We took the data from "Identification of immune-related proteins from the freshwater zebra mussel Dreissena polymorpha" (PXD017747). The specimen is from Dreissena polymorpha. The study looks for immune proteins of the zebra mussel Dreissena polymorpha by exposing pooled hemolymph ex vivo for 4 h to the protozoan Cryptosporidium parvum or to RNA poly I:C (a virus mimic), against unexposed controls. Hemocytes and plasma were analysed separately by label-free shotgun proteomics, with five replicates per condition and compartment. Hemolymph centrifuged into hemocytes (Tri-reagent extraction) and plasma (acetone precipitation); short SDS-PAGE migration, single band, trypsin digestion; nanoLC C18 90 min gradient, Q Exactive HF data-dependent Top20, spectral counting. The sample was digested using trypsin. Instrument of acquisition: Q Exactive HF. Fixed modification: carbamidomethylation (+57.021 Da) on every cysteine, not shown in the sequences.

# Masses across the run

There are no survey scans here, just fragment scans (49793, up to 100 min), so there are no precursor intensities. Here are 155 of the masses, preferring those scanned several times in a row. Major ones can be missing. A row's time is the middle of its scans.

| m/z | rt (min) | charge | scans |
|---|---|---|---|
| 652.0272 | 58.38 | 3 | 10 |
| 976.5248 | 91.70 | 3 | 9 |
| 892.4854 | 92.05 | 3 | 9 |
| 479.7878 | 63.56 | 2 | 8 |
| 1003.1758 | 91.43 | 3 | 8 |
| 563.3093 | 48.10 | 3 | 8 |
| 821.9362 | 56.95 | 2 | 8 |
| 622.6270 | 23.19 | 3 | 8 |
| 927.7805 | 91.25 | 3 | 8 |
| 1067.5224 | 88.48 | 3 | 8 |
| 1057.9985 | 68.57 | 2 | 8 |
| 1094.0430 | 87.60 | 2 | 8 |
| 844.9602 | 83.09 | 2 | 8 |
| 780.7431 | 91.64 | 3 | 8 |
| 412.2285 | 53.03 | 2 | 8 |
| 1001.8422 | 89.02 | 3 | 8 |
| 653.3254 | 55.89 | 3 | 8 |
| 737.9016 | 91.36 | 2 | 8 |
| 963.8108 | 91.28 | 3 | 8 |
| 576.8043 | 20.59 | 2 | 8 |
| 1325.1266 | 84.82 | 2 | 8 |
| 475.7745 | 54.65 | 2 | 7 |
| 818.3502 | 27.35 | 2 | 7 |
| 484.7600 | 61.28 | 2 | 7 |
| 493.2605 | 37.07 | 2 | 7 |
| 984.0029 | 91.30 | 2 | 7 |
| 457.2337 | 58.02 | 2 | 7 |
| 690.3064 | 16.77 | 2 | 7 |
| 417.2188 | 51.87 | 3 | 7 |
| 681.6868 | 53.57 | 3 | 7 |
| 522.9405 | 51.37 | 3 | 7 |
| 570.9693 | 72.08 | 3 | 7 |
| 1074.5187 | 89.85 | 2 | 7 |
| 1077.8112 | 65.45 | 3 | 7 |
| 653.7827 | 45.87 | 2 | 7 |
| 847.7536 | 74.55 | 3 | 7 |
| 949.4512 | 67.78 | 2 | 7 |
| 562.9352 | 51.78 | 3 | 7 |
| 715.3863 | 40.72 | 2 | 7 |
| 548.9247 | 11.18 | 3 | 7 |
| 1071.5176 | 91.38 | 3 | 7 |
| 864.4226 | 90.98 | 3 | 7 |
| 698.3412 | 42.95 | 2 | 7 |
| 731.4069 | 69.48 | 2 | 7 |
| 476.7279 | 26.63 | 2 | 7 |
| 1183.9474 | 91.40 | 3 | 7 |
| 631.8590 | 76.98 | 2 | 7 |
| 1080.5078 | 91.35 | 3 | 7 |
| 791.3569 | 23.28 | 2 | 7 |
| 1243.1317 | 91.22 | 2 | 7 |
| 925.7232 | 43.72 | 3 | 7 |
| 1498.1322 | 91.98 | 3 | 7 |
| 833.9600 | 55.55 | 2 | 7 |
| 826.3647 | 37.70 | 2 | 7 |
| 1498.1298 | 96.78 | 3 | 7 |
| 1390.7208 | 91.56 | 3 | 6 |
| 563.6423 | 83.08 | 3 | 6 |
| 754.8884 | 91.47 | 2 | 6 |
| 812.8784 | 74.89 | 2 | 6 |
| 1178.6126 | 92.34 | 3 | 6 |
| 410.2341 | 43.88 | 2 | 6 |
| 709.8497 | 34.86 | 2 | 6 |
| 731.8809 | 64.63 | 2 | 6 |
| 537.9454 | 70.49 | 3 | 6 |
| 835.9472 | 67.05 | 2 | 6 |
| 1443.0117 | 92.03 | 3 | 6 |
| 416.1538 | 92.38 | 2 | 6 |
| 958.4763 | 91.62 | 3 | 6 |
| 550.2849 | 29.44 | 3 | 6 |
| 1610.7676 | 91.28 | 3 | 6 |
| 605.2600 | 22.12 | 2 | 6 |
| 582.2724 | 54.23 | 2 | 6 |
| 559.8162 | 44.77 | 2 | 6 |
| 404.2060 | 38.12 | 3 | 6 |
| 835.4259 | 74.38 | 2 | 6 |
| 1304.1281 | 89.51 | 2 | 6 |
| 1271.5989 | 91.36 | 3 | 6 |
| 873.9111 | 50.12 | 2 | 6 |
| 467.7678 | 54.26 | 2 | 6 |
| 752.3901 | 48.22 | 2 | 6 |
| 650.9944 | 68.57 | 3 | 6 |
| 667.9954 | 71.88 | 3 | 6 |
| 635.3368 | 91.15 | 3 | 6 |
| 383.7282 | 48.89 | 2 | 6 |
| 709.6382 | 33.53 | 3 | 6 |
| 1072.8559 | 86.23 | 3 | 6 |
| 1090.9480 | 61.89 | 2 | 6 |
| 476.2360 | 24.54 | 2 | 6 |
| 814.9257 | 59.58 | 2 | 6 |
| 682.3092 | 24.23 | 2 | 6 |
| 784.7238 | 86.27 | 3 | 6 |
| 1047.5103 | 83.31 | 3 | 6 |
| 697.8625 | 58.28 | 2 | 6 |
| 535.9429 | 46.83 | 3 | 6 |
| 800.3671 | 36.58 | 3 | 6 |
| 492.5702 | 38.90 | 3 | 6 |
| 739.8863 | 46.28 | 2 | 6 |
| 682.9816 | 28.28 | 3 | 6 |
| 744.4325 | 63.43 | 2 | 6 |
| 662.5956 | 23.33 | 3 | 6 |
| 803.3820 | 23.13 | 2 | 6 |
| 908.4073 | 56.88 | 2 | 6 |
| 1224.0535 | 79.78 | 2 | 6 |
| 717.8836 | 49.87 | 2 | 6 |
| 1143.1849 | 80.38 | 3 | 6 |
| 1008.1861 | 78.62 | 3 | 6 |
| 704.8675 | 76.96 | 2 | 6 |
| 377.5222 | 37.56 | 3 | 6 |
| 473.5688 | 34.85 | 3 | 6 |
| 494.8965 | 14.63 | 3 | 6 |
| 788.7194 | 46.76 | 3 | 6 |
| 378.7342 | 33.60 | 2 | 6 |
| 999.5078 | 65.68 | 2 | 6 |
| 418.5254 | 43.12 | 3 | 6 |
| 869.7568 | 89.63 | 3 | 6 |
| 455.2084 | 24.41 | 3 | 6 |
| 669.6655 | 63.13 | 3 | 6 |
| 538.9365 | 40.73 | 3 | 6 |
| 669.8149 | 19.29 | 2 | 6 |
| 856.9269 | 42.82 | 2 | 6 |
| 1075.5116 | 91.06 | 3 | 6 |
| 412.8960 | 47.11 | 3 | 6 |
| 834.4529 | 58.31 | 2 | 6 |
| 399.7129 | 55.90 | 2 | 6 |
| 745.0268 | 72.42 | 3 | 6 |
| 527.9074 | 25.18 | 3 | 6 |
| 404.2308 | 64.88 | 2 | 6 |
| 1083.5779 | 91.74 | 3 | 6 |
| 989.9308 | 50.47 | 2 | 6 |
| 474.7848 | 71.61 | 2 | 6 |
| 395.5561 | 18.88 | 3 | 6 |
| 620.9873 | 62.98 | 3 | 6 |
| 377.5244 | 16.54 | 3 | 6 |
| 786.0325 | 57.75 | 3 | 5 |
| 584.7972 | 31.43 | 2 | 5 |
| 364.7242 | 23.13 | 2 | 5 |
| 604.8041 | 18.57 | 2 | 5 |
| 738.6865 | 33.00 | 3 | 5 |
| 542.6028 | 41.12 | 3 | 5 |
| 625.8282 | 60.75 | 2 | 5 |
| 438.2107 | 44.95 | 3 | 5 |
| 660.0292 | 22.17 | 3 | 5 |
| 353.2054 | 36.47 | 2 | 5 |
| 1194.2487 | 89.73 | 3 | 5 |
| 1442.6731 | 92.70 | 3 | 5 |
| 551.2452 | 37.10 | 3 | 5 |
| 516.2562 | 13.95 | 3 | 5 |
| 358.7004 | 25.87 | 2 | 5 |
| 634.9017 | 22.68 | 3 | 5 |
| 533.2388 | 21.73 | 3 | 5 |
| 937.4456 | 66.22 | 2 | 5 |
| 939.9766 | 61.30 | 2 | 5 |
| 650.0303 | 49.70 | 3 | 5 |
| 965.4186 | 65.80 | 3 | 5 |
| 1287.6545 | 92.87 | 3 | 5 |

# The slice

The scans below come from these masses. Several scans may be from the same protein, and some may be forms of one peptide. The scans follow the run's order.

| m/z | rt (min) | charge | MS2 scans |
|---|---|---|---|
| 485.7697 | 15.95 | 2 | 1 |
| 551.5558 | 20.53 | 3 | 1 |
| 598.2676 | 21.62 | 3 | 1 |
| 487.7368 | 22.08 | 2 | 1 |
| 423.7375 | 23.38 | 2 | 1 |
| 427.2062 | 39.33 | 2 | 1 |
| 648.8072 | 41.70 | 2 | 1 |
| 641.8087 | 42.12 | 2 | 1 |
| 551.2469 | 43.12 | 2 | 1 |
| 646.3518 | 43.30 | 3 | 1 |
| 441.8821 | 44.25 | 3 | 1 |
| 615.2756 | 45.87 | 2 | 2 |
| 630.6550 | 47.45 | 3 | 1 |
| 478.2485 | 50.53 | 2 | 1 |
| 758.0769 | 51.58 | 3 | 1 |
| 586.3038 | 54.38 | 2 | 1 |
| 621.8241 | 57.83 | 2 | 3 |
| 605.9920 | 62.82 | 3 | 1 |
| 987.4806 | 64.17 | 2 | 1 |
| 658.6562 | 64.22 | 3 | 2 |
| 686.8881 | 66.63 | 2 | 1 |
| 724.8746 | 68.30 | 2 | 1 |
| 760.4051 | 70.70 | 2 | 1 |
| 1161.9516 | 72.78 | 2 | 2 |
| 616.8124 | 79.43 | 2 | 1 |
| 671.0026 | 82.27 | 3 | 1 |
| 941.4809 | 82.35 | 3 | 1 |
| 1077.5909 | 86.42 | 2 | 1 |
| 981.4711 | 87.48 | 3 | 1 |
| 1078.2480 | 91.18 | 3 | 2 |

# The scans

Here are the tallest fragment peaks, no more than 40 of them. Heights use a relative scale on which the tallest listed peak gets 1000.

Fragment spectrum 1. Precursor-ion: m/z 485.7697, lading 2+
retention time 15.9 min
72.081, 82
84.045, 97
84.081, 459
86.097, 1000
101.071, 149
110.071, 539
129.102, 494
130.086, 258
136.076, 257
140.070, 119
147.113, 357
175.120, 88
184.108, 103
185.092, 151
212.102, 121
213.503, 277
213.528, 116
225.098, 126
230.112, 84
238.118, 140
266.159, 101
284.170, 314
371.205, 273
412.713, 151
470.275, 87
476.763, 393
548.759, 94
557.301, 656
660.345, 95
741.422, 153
Candidate: QTALSVSHK - 0.99
Annotation: 86.097 Imm-L/I | 557.301 y5 | 110.071 Imm-H | 129.102 y1-H2O | 84.081 Imm-K-NH3 | 476.763 p-H2O++ | 147.113 y1 | 284.170 y2 | 371.205 y3 | 130.086 y1-NH3 | 741.422 y7 | 412.713 b8++ | 101.071 a1 | 225.098 int SH | 212.102 b2-H2O | 266.159 y2-H2O | 84.045 Imm-Q-NH3 | 470.275 y4 | 230.112 b2 | 72.081 Imm-V

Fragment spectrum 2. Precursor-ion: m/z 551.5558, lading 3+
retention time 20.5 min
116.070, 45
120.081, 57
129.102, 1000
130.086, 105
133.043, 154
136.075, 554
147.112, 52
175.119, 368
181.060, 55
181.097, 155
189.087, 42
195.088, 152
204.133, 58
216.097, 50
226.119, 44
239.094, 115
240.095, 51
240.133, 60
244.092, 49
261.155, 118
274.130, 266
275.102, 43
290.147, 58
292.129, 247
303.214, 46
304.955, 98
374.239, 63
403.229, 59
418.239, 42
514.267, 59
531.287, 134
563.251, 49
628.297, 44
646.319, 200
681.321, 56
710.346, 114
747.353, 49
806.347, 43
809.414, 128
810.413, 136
Candidate: SQGHYNCCDQIDR - 0.99
Annotation: 136.075 Imm-Y | 175.119 y1 | 646.319 y5 | 133.043 Imm-C(cam) | 531.287 y4 | 514.267 y4-NH3 | 403.229 y3 | 290.147 y2 | 216.097 b2 | 628.297 y5-H2O | 806.347 y6

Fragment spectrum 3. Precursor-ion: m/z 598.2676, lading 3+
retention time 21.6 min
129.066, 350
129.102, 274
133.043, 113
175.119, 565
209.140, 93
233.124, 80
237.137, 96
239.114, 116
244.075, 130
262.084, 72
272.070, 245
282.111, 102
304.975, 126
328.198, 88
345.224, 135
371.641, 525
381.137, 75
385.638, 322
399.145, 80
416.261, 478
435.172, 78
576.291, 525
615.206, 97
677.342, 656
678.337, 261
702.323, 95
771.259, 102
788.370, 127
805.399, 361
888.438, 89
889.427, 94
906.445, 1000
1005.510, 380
Candidate: QCTCTHVTQTCAAVR - 0.99
Annotation: 906.445 y8 | 677.342 y6 | 175.119 y1 | 576.291 y5 | 416.261 y4 | 1005.510 y9 | 805.399 y7 | 385.638 b6-H2O++ | 272.070 b2-NH3 | 345.224 y3 | 244.075 int CT-H2O | 788.370 y7-NH3 | 239.114 int TH | 133.043 Imm-C(cam) | 771.259 b6-NH3 | 237.137 int HV | 702.323 y12++ | 889.427 y8-NH3 | 209.140 int HV-CO | 888.438 y8-H2O | 328.198 y3-NH3 | 399.145 int CTH | 435.172 b7-H2O++ | 262.084 int CT

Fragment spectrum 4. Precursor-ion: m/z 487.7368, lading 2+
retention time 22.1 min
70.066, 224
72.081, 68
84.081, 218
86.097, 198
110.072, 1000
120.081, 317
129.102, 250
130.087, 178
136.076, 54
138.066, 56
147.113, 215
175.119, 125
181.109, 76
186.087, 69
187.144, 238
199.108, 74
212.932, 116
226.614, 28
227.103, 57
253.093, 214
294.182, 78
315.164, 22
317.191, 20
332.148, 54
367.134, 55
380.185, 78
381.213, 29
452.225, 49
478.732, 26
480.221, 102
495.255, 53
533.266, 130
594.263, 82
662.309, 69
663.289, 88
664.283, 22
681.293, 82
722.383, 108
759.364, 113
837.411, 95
Candidate: HDGGINSFK - 0.99
Annotation: 110.072 Imm-H | 120.081 Imm-F | 129.102 y1-H2O | 84.081 Imm-K-NH3 | 147.113 y1 | 253.093 b2 | 86.097 Imm-L/I | 130.087 y1-NH3 | 722.383 y7 | 480.221 b5 | 837.411 y8 | 663.289 b7-H2O | 594.263 b6 | 681.293 b7 | 294.182 y2 | 367.134 b4 | 332.148 b7-H2O++ | 495.255 y4 | 452.225 a5 | 381.213 y3 | 478.732 p-H2O++ | 315.164 int INS

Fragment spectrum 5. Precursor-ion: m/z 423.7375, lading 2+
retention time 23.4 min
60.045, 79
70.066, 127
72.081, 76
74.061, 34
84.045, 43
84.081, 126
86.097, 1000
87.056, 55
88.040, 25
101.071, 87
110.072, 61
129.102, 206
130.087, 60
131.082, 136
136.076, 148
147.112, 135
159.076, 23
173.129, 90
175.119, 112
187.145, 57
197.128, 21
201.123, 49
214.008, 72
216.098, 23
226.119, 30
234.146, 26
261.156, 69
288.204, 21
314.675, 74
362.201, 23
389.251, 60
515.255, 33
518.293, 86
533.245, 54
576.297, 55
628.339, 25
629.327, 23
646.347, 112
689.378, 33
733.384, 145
Candidate: LSQETIR - 0.99
Annotation: 86.097 Imm-L/I | 733.384 y6 | 175.119 y1 | 646.347 y5 | 173.129 a2 | 101.071 Imm-Q | 518.293 y4 | 60.045 Imm-S | 314.675 y5-H2O++ | 389.251 y3 | 201.123 b2 | 84.045 Imm-E-H2O | 74.061 Imm-T | 628.339 y5-H2O | 216.098 int SQ | 629.327 y5-NH3 | 288.204 y2

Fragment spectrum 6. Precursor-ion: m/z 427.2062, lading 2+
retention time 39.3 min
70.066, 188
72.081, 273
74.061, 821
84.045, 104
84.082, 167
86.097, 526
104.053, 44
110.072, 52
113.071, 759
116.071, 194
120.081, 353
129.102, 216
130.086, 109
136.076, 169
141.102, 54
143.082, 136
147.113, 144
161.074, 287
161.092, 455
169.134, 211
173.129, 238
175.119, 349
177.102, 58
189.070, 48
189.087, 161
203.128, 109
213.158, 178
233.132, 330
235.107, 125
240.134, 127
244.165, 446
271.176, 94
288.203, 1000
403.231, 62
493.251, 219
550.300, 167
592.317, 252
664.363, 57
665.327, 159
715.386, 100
Candidate: TSDFDIR - 0.99
Annotation: 288.203 y2 | 74.061 a1 | 86.097 Imm-L/I | 161.092 a2 | 120.081 Imm-F | 175.119 y1 | 550.300 y4 | 189.087 b2 | 665.327 y5 | 271.176 y2-NH3 | 403.231 y3

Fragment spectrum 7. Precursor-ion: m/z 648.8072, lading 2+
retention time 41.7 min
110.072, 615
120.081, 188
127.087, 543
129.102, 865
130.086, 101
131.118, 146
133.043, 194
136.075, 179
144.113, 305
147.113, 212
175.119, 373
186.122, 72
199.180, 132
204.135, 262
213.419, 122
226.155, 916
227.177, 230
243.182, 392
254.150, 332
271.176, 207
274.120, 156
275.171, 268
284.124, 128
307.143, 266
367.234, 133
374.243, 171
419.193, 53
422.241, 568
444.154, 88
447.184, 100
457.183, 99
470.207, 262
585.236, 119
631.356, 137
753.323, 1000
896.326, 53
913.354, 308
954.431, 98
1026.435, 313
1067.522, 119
Candidate: unknown

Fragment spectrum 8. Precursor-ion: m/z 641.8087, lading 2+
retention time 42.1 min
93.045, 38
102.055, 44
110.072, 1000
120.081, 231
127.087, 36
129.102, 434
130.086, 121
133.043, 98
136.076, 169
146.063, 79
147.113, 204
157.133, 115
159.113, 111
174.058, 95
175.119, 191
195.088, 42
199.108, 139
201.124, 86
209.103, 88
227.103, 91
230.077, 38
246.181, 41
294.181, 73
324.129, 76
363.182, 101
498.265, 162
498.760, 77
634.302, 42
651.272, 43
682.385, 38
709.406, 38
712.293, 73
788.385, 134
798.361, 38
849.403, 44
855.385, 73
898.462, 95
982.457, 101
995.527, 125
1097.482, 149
Candidate: (ac)-MNPSEAHEVVK - 0.99
Annotation: 110.072 Imm-H | 129.102 y1-H2O | 147.113 y1 | 498.265 y9++ | 995.527 y9 | 130.086 y1-NH3 | 898.462 y8 | 174.058 b1 | 146.063 a1 | 102.055 Imm-E | 651.272 int PSEAHE | 246.181 y2 | 682.385 y6

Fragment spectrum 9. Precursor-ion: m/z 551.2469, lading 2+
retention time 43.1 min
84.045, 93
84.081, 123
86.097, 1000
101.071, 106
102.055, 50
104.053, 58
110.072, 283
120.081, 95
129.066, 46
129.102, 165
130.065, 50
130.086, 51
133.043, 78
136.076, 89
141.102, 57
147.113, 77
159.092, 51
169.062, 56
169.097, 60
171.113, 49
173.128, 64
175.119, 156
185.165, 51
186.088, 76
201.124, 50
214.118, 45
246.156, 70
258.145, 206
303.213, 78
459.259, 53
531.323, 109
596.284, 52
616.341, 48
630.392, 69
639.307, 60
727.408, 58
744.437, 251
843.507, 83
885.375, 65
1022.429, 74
Candidate: IDM(ox)EMFNGK picked at isotope +1 - 0.35
Annotation: 86.097 Imm-L/I | 129.102 y1-H2O | 84.081 Imm-K-NH3 | 120.081 Imm-F | 84.045 Imm-E-H2O | 147.113 y1 | 104.053 Imm-M | 596.284 y5 | 130.086 y1-NH3 | 201.124 a2 | 102.055 Imm-E

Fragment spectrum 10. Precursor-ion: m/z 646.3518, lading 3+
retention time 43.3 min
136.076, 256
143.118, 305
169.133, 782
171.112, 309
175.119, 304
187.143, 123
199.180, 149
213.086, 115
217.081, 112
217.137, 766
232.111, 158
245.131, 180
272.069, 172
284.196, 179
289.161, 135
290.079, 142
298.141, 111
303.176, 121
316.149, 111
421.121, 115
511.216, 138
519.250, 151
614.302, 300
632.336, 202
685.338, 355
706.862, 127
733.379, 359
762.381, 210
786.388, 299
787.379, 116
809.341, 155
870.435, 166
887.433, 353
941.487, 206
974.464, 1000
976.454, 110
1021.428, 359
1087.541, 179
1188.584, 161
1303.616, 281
Candidate: AVIIQKDEVAHTLTENR - 0.99
Annotation: 733.379 y6 | 171.112 b2 | 143.118 a2 | 175.119 y1 | 762.381 y13-NH3++ | 941.487 y8 | 632.336 y5 | 284.196 b3 | 870.435 y7 | 519.250 y4 | 289.161 y2 | 706.862 y12++
Another precursor seems to contribute: IMECVDTISTTASSHQR/3 at m/z 645.97, with 245.131 b2 | 303.176 y2 | 614.302 y5 | 685.338 y6 | 786.388 y7 | 887.433 y8 | 974.464 y9 | 1087.541 y10 | 1303.616 y12

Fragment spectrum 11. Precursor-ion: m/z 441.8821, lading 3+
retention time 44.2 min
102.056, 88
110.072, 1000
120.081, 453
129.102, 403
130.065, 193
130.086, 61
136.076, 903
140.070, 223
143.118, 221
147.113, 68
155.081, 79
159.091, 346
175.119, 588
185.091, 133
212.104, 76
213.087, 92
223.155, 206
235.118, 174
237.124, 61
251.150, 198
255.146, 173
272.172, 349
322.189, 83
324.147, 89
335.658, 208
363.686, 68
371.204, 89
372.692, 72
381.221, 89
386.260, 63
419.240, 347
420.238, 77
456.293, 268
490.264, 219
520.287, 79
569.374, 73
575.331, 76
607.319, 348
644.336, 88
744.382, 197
Candidate: QTYWHSTPFR picked at isotope +1 - 0.99
Annotation: 110.072 Imm-H | 136.076 Imm-Y | 175.119 y1 | 120.081 Imm-F | 607.319 y5 | 419.240 y3 | 159.091 Imm-W | 744.382 y6 | 213.087 b2-NH3 | 324.147 int WH | 322.189 y2 | 520.287 y4 | 212.104 b2-H2O | 372.692 y6++ | 363.686 y6-H2O++

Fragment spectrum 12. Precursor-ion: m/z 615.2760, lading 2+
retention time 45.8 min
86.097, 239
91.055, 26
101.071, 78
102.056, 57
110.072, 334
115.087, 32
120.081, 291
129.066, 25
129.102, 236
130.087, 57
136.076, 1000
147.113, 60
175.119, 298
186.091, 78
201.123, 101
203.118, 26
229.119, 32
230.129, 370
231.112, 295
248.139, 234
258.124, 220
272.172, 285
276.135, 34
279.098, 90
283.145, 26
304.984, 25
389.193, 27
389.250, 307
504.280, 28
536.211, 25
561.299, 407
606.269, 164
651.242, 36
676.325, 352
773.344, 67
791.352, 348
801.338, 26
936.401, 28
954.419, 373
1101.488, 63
Candidate: QFYDDGDTIR - 0.75
Annotation: 136.076 Imm-Y | 561.299 y5 | 954.419 y8 | 676.325 y6 | 791.352 y7 | 389.250 y3 | 175.119 y1 | 120.081 Imm-F | 86.097 Imm-L/I | 248.139 a2 | 258.124 b2-H2O | 606.269 p-H2O++ | 279.098 int YD | 101.071 a1 | 773.344 y7-H2O | 1101.488 y9 | 651.242 b5-H2O | 276.135 b2 | 504.280 y4 | 936.401 y8-H2O | 536.211 b4-H2O

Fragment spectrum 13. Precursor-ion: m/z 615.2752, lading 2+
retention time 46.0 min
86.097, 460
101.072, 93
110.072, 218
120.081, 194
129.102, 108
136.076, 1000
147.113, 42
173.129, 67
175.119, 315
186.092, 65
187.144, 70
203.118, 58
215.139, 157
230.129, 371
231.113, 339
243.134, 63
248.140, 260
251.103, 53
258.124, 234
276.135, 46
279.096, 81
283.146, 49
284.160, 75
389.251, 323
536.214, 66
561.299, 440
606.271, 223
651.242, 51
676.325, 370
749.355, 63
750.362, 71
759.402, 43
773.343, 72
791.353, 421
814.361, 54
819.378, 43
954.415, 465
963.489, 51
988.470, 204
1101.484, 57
Candidate: QFYDDGDTIR - 0.75
Annotation: 136.076 Imm-Y | 954.415 y8 | 86.097 Imm-L/I | 561.299 y5 | 791.353 y7 | 676.325 y6 | 389.251 y3 | 175.119 y1 | 248.140 a2 | 258.124 b2-H2O | 606.271 p-H2O++ | 120.081 Imm-F | 215.139 int TI | 101.072 a1 | 279.096 int YD | 773.343 y7-H2O | 187.144 int TI-CO | 536.214 b4-H2O | 1101.484 y9 | 251.103 int YD-CO | 651.242 b5-H2O | 276.135 b2

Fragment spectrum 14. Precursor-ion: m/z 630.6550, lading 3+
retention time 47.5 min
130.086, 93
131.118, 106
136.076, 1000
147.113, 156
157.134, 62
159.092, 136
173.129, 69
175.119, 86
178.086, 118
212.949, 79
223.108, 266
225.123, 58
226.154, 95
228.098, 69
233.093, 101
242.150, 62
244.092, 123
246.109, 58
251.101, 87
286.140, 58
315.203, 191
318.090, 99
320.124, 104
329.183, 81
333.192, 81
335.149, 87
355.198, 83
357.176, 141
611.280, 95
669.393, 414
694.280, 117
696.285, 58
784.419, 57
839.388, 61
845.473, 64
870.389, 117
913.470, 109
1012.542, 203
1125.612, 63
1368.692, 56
Candidate: YSSAIGDAIVEDPKEPAK - 0.99
Annotation: 136.076 Imm-Y | 669.393 y6 | 223.108 a2 | 1012.542 y9 | 315.203 y3 | 147.113 y1 | 357.176 int AIGD | 244.092 int GDA | 913.470 y8 | 320.124 b3-H2O | 233.093 b2-H2O | 226.154 int PK | 130.086 y1-NH3 | 251.101 b2 | 355.198 int PKE | 329.183 int SAIG | 228.098 int SSA-H2O | 1125.612 y10 | 242.150 int AIG | 246.109 int SSA | 286.140 int IGD | 784.419 y7 | 1368.692 y13

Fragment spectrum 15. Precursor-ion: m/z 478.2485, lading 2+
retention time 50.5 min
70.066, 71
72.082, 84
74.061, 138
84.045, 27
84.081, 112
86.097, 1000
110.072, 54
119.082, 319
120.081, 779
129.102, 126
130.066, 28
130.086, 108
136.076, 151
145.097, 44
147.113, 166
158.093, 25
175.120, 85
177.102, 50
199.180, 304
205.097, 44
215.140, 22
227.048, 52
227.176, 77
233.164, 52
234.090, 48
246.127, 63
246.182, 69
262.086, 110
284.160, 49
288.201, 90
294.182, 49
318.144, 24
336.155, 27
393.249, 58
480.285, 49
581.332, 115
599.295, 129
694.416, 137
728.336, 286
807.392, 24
Candidate: TCLTSFVK - 0.99
Annotation: 86.097 Imm-L/I | 120.081 Imm-F | 147.113 y1 | 74.061 a1 | 694.416 y6 | 129.102 y1-H2O | 581.332 y5 | 84.081 Imm-K-NH3 | 262.086 b2 | 130.086 y1-NH3 | 72.082 Imm-V | 246.182 y2 | 393.249 y3 | 480.285 y4 | 234.090 a2 | 336.155 int TSF | 318.144 int TSF-H2O | 215.140 int LT

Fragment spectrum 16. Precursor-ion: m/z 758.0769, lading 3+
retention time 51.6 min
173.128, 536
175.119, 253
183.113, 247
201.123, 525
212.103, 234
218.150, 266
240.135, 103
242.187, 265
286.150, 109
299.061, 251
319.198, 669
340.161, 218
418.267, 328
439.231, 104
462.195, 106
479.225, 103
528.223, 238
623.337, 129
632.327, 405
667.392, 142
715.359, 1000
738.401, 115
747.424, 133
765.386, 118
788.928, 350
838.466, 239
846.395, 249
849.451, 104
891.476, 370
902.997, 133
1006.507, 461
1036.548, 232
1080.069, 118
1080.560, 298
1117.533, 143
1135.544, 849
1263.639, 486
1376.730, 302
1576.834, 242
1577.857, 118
Candidate: ISGPNQVTVIKEDGSSEIVTAK - 0.90
Annotation: 1135.544 y11 | 319.198 y3 | 173.128 a2 | 201.123 b2 | 1263.639 y12 | 1006.507 y10 | 632.327 y12++ | 891.476 y9 | 788.928 y15++ | 418.267 y4 | 1376.730 y13 | 218.150 y2 | 242.187 int IK | 183.113 b2-H2O | 1576.834 y15 | 838.466 y16++ | 212.103 int PN | 1036.548 y20++ | 340.161 int PNQ | 1117.533 y11-H2O | 747.424 y7 | 1080.069 y21++ | 738.401 y14++ | 439.231 int PNQV | 240.135 b3-H2O

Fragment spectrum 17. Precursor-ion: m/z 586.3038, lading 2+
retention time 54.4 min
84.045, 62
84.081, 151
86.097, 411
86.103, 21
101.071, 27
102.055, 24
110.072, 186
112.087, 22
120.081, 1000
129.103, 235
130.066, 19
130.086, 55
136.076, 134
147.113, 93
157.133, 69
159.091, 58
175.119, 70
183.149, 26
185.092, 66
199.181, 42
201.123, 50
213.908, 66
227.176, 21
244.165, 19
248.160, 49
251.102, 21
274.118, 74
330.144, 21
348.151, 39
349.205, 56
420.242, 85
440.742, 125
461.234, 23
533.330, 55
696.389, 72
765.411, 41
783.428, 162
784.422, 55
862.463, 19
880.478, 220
Candidate: GSFPSYLATTK - 0.99
Annotation: 120.081 Imm-F | 86.097 Imm-L/I | 129.103 y1-H2O | 880.478 y8 | 783.428 y7 | 84.081 Imm-K-NH3 | 136.076 Imm-Y | 440.742 y8++ | 147.113 y1 | 420.242 y4 | 274.118 b3-H2O | 696.389 y6 | 185.092 int PS | 349.205 y3 | 130.086 y1-NH3 | 533.330 y5 | 248.160 y2 | 765.411 y7-H2O | 251.102 int SY | 862.463 y8-H2O

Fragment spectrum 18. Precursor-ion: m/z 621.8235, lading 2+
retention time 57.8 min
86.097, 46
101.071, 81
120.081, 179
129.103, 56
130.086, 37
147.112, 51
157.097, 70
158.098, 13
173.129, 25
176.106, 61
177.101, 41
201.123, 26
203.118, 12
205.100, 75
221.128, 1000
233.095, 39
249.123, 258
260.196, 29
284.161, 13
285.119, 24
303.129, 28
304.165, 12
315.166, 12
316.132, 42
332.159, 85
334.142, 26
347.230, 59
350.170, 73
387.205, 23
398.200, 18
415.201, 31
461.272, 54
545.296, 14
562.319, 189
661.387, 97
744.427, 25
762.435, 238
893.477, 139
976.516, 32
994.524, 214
Candidate: TFTMTVTNSLK - 0.99
Annotation: 221.128 a2 | 249.123 b2 | 762.435 y7 | 994.524 y9 | 562.319 y5 | 120.081 Imm-F | 893.477 y8 | 661.387 y6 | 332.159 b3-H2O | 205.100 int TM-CO | 350.170 b3 | 347.230 y3 | 129.103 y1-H2O | 461.272 y4 | 147.112 y1 | 86.097 Imm-L/I | 316.132 int TMT-H2O | 233.095 int TM | 130.086 y1-NH3 | 976.516 y9-H2O | 260.196 y2 | 303.129 int TNS | 201.123 int TV | 334.142 int TMT | 744.427 y7-H2O | 173.129 int TV-CO | 285.119 int TNS-H2O | 545.296 y5-NH3 | 315.166 int VTN

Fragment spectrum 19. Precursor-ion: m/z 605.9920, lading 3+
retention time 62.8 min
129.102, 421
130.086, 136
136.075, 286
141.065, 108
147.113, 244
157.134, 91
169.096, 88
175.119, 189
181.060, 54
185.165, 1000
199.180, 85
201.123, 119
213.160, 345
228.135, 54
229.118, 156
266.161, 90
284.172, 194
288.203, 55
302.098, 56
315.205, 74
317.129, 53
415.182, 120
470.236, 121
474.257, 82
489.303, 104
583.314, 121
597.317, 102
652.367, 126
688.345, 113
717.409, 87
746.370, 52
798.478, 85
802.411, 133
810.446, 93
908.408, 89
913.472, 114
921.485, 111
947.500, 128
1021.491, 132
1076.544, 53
Candidate: VILDADLEHNILGEHK - 0.99
Annotation: 185.165 a2 | 129.102 y1-H2O | 213.160 b2 | 147.113 y1 | 284.172 y2 | 229.118 int LD | 130.086 y1-NH3 | 802.411 y14++ | 947.500 y8 | 583.314 y5 | 470.236 y4 | 415.182 int LDAD | 201.123 int LD-CO | 688.345 y12++ | 810.446 y7 | 266.161 y2-H2O | 474.257 y8++ | 302.098 int DAD | 228.135 int NI | 1076.544 y9

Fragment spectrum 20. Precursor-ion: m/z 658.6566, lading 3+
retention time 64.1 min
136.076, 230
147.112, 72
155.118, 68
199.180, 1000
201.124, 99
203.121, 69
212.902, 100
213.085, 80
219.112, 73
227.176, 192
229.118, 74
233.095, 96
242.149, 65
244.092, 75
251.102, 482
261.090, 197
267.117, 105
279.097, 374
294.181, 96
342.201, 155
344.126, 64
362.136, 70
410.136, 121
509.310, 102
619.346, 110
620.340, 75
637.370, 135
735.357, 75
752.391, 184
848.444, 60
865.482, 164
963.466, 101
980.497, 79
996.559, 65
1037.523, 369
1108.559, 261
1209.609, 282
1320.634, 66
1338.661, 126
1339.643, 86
Candidate: LIDYMETAGDIDQSKFK - 0.99
Annotation: 199.180 a2 | 251.102 int DY-CO | 279.097 int DY | 1037.523 y9 | 1209.609 y11 | 1108.559 y10 | 136.076 Imm-Y | 261.090 int ME | 227.176 b2 | 752.391 y6 | 865.482 y7 | 342.201 b3 | 637.370 y5 | 1338.661 y12 | 410.136 int DYM | 619.346 y5-H2O | 509.310 y4 | 963.466 y8-NH3 | 201.124 int ID-CO | 233.095 int ME-CO | 294.181 y2 | 980.497 y8 | 735.357 y13++ | 244.092 int DQ | 620.340 y5-NH3 | 229.118 int ID | 147.112 y1 | 362.136 int MET | 1320.634 y12-H2O | 344.126 int MET-H2O | 848.444 y7-NH3

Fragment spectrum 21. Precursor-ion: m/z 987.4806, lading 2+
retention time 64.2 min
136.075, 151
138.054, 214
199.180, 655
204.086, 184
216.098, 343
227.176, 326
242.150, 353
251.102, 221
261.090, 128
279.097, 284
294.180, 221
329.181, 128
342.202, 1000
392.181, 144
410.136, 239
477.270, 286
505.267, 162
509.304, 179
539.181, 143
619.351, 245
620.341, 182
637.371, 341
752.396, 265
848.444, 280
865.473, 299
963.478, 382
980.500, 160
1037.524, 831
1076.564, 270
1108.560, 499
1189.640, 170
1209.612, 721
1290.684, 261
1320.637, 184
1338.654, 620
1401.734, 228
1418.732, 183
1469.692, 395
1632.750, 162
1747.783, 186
The same neutral mass as scan 20, at another charge and at about the same time. Shared peaks include scan 20's y5, y6, y7, y8, y9, y10, y11 and y12.
Candidate: LIDYMETAGDIDQSKFK - 0.99
Annotation: 342.202 b3 | 1037.524 y9 | 1209.612 y11 | 199.180 a2 | 1338.654 y12 | 1108.560 y10 | 1469.692 y13 | 963.478 y8-NH3 | 216.098 int QS | 637.371 y5 | 227.176 b2 | 865.473 y7 | 477.270 a4 | 279.097 int DY | 848.444 y7-NH3 | 752.396 y6 | 619.351 y5-H2O | 410.136 int DYM | 251.102 int DY-CO | 294.180 y2 | 1747.783 y15 | 1320.637 y12-H2O | 620.341 y5-NH3 | 509.304 y4 | 1632.750 y14 | 505.267 b4 | 980.500 y8 | 136.075 Imm-Y | 392.181 int IDY | 539.181 int DYME | 261.090 int ME

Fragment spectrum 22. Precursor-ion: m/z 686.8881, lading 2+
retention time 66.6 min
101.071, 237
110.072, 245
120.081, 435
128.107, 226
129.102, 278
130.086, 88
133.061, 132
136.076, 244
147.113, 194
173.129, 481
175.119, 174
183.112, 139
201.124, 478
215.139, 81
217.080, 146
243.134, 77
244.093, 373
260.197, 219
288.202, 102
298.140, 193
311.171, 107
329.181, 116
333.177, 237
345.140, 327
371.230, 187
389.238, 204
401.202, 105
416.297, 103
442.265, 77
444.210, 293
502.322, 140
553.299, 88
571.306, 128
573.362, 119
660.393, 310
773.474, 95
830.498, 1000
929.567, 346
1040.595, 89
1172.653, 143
Candidate: VTDQVGLSAIELK - 0.99
Annotation: 830.498 y8 | 173.129 a2 | 201.124 b2 | 244.093 int DQ | 929.567 y9 | 345.140 int TDQ | 660.393 y6 | 444.210 b4 | 129.102 y1-H2O | 101.071 Imm-Q | 260.197 y2 | 389.238 y3 | 147.113 y1 | 298.140 b3-H2O | 371.230 y3-H2O | 217.080 int TD | 1172.653 y11 | 502.322 y4 | 183.112 b2-H2O | 573.362 y5 | 329.181 int GLSA | 401.202 int SAIE | 773.474 y7 | 1040.595 y10-NH3 | 130.086 y1-NH3 | 215.139 int IE-CO | 243.134 int IE

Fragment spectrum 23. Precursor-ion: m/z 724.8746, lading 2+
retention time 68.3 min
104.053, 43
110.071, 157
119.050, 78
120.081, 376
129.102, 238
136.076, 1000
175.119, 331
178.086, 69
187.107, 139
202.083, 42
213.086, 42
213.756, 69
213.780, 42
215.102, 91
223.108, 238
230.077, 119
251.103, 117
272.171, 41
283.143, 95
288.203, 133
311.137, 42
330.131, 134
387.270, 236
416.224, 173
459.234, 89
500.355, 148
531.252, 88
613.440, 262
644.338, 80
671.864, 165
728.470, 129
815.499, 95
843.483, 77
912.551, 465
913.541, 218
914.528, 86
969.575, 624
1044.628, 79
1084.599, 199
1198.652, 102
Candidate: YSNDGPSDLIVLR - 0.99
Annotation: 136.076 Imm-Y | 969.575 y9 | 912.551 y8 | 175.119 y1 | 613.440 y5 | 223.108 a2 | 387.270 y3 | 1084.599 y10 | 500.355 y4 | 288.203 y2 | 728.470 y6 | 230.077 int ND | 251.103 b2 | 1198.652 y11 | 815.499 y7 | 202.083 int SN

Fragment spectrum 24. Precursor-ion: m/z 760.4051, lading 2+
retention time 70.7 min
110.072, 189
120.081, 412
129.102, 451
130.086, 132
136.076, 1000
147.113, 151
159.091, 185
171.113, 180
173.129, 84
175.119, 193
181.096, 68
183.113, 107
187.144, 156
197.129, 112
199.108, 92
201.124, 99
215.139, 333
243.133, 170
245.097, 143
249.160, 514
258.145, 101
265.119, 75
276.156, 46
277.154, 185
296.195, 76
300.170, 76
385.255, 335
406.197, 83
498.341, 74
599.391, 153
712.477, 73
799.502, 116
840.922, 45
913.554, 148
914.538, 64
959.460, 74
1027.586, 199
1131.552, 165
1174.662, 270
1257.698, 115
Candidate: TPM(ox)FNNSITLPIR - 0.90
Annotation: 120.081 Imm-F | 385.255 y3 | 1174.662 y10 | 1027.586 y9 | 175.119 y1 | 171.113 a2 | 599.391 y5 | 913.554 y8 | 799.502 y7 | 1257.698 y11-CH4SO | 199.108 b2 | 498.341 y4 | 712.477 y6 | 181.096 b2-H2O

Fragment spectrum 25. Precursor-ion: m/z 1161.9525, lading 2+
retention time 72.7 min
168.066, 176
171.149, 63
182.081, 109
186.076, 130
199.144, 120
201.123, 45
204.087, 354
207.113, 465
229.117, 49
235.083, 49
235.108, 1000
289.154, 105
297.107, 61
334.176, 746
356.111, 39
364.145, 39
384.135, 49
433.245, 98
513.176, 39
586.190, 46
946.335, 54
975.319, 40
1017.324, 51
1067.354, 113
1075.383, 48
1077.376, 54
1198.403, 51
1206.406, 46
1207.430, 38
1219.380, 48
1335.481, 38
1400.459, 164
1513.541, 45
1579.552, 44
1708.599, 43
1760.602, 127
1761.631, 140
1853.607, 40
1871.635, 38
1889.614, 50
Candidate: unassigned

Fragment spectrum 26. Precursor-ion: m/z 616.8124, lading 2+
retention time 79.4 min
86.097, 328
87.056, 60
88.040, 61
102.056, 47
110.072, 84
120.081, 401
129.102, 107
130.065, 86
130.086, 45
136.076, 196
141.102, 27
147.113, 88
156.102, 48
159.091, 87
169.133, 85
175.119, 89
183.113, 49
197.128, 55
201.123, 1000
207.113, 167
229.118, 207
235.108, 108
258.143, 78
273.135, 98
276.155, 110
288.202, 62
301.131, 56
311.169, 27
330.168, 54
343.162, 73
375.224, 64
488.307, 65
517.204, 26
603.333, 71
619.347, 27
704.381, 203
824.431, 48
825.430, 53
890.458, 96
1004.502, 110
Candidate: DINWTDLVEK - 0.99
Annotation: 201.123 a2 | 86.097 Imm-L/I | 229.118 b2 | 704.381 y6 | 276.155 y2 | 1004.502 y8 | 129.102 y1-H2O | 273.135 int NW-CO | 890.458 y7 | 147.113 y1 | 159.091 Imm-W | 258.143 y2-H2O | 343.162 b3 | 603.333 y5 | 488.307 y4 | 375.224 y3 | 88.040 a1 | 87.056 Imm-N | 301.131 int NW | 330.168 int TDL | 102.056 Imm-E | 130.086 y1-NH3 | 517.204 int NWTD

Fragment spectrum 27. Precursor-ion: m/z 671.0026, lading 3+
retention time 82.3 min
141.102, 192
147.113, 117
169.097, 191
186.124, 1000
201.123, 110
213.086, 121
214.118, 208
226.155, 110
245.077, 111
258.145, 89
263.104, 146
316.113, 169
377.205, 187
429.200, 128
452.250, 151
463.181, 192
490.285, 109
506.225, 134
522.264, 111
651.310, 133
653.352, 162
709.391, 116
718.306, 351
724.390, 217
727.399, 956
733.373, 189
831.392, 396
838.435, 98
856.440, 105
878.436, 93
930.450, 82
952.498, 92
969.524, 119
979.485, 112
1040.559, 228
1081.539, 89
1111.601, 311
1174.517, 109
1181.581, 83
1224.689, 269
Candidate: KFDDPDIVEDLAYLTEK - 0.99
Annotation: 831.392 b7 | 718.306 b6 | 724.390 y6 | 377.205 y3 | 653.352 y5 | 506.225 b4 | 429.200 int EDLA | 147.113 y1 | 1174.517 b10 | 490.285 y4 | 952.498 y8 | 1081.539 y9 | 258.145 y2-H2O | 930.450 b8

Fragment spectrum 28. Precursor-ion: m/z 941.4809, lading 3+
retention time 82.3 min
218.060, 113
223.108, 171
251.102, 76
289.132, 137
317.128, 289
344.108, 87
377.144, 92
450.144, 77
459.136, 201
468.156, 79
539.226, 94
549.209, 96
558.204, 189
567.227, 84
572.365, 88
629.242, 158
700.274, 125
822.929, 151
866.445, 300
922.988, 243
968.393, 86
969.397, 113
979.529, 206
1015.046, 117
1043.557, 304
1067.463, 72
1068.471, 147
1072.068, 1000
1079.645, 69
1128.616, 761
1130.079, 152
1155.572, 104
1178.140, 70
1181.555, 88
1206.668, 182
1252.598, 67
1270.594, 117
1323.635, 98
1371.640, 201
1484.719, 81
Candidate: SYCGVLGGALLSPVSQSMATAAEGALRR - 0.40
Annotation: 1072.068 y22++ | 1128.616 y23++ | 1043.557 y21++ | 866.445 y17++ | 317.128 int CGV | 922.988 y18++ | 979.529 y19++ | 1206.668 y25++ | 223.108 a2 | 822.929 y16++ | 1015.046 y20++ | 218.060 int CG | 549.209 b5-H2O | 539.226 a5 | 572.365 y5 | 567.227 b5 | 468.156 b4 | 450.144 b4-H2O | 251.102 b2 | 1178.140 y24++

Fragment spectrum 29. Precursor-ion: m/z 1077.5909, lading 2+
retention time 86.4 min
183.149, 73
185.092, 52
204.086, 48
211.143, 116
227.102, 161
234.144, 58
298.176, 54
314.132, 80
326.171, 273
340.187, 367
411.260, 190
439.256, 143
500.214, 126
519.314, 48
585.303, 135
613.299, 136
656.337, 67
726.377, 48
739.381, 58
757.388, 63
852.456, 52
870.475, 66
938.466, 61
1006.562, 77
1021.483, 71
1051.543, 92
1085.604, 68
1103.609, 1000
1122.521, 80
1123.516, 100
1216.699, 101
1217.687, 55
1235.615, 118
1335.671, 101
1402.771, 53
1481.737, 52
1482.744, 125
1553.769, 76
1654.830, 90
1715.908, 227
Candidate: LPEVPSEWLPPFSGVATISK - 0.90
Annotation: 1103.609 y11 | 340.187 b3 | 326.171 int PEV | 1715.908 y16 | 411.260 a4 | 227.102 int PE | 439.256 b4 | 613.299 int PSEWL | 585.303 int PPFSGV | 500.214 int PSEW | 211.143 b2 | 1216.699 y12 | 1051.543 b9 | 314.132 int PSE | 1006.562 y10 | 183.149 a2 | 1085.604 y11-H2O | 938.466 b8 | 234.144 y2 | 1402.771 y13 | 185.092 int PS | 519.314 y5

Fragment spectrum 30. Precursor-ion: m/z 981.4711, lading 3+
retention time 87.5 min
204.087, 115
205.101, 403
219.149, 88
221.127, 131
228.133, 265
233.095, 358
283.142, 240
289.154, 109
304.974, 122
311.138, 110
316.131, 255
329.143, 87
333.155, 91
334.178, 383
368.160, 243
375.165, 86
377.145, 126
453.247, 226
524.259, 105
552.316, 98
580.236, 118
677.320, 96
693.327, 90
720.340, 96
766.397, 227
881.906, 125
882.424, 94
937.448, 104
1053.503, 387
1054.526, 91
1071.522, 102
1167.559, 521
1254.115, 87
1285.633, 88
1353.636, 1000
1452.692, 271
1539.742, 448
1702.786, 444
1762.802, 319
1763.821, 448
Candidate: LGYFVNAFNDVYSVWNASEKNYWR - 0.90
Annotation: 1353.636 y10 | 1167.559 y9 | 1539.742 y12 | 1702.786 y13 | 1053.503 y8 | 334.178 b3 | 1452.692 y11 | 368.160 int GYF | 766.397 y5 | 377.145 int FND | 311.138 y4-NH3++ | 524.259 y3 | 677.320 y10++ | 333.155 int NAF | 329.143 int NDV

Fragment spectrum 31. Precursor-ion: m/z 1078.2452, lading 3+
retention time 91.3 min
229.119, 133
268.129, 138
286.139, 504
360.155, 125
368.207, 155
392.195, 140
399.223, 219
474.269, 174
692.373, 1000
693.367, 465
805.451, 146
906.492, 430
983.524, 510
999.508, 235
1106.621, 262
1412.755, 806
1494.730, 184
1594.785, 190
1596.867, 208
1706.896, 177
Candidate: none found

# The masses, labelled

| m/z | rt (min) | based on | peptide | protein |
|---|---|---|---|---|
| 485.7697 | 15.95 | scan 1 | QTALSVSHK | VWFD domain-containing protein (A0A9D4HU52) |
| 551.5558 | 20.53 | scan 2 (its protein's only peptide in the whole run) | SQGHYNCCDQIDR | Tyrosine-protein kinase (A0A9D4QRJ1) (rests on one peptide) |
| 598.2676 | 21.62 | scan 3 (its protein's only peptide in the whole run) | QCTCTHVTQTCAAVR | Uncharacterized protein (A0A9D4S3J8) (rests on one peptide) |
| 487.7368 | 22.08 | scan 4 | HDGGINSFK | VWFD domain-containing protein (A0A9D4HU52) |
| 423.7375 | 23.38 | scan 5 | LSQETIR | FAD-binding PCMH-type domain-containing protein (A0A9D4HU16) |
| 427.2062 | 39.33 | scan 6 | TSDFDIR | VWFD domain-containing protein (A0A9D4HU52) |
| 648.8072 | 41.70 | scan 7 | no label | - |
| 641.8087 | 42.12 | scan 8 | (ac)-MNPSEAHEVVK | non-specific serine/threonine protein kinase (A0A9D4LBT6) |
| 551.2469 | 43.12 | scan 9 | IDM(ox)EMFNGK picked at isotope +1 (only a guess) | Fibrinogen C-terminal domain-containing protein (A0A9D4J1J3), if the peptide is right |
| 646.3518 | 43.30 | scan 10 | AVIIQKDEVAHTLTENR | non-specific serine/threonine protein kinase (A0A9D4LBT6) |
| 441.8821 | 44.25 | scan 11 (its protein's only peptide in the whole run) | QTYWHSTPFR picked at isotope +1 | Thrombospondin (A0A9D4QLI8) (rests on one peptide) |
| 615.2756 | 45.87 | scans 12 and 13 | QFYDDGDTIR (uncertain) | - |
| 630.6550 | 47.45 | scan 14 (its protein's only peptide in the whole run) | YSSAIGDAIVEDPKEPAK | Apolipoprotein D (A0A9D4D684) (rests on one peptide) |
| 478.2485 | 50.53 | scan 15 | TCLTSFVK | FAD-binding PCMH-type domain-containing protein (A0A9D4HU16) |
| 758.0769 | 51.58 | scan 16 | ISGPNQVTVIKEDGSSEIVTAK | Dihydrolipoyl dehydrogenase (A0A9D4GJK4) |
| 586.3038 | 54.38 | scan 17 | GSFPSYLATTK | VWFD domain-containing protein (A0A9D4HU52) |
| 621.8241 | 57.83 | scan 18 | TFTMTVTNSLK | Transcobalamin-like C-terminal domain-containing protein (A0A9D4KVD0) |
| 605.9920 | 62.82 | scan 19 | VILDADLEHNILGEHK | VWFD domain-containing protein (A0A9D4HU52) |
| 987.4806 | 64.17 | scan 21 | LIDYMETAGDIDQSKFK | Transcobalamin-like C-terminal domain-containing protein (A0A9D4KVD0) |
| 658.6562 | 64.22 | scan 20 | LIDYMETAGDIDQSKFK | Transcobalamin-like C-terminal domain-containing protein (A0A9D4KVD0) |
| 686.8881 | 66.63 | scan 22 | VTDQVGLSAIELK | Uncharacterized protein (A0A9D4I3Q6) |
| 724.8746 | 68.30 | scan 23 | YSNDGPSDLIVLR | Uncharacterized protein (A0A9D4I3Q6) |
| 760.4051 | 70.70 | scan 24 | TPM(ox)FNNSITLPIR | Transcobalamin-like C-terminal domain-containing protein (A0A9D4KVD0) |
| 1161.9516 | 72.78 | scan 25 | no label | - |
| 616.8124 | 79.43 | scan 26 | DINWTDLVEK | non-specific serine/threonine protein kinase (A0A9D4LBT6) |
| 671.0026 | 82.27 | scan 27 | KFDDPDIVEDLAYLTEK | ATPase V1 complex subunit H C-terminal domain-containing protein (A0A9D4I3D5) |
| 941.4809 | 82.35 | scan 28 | SYCGVLGGALLSPVSQSMATAAEGALRR (only a guess) | - |
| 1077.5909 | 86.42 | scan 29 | LPEVPSEWLPPFSGVATISK | VWFD domain-containing protein (A0A9D4HU52) |
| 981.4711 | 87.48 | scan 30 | LGYFVNAFNDVYSVWNASEKNYWR | Transcobalamin-like C-terminal domain-containing protein (A0A9D4KVD0) |
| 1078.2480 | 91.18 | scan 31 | no label | - |

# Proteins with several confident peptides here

- Scans 1, 4, 6, 17, 19 and 29: 6 peptides of VWFD domain-containing protein (DPMN_057009, A0A9D4HU52). These scans cover residues 1190-1200, 1300-1308, 1319-1325, 2281-2289, 2307-2322 and 2983-3002 of its 3158 residues.
- Scans 5 and 15: 2 peptides of FAD-binding PCMH-type domain-containing protein (DPMN_056899, A0A9D4HU16). These scans cover residues 238-245 and 729-735 of its 1110 residues.
- Scans 8, 10 and 26: 3 peptides of non-specific serine/threonine protein kinase (DPMN_097458, A0A9D4LBT6). These scans cover residues 1-11, 171-187 and 396-405 of its 486 residues.
- Scans 18, 20, 21, 24 and 30: 4 peptides of Transcobalamin-like C-terminal domain-containing protein (DPMN_089122, A0A9D4KVD0). These scans cover residues 32-55, 61-77 and 86-109 of its 139 residues.
- Scans 22 and 23: 2 peptides of Uncharacterized protein (DPMN_181446, A0A9D4I3Q6). These scans cover residues 55-67 and 88-100 of its 184 residues.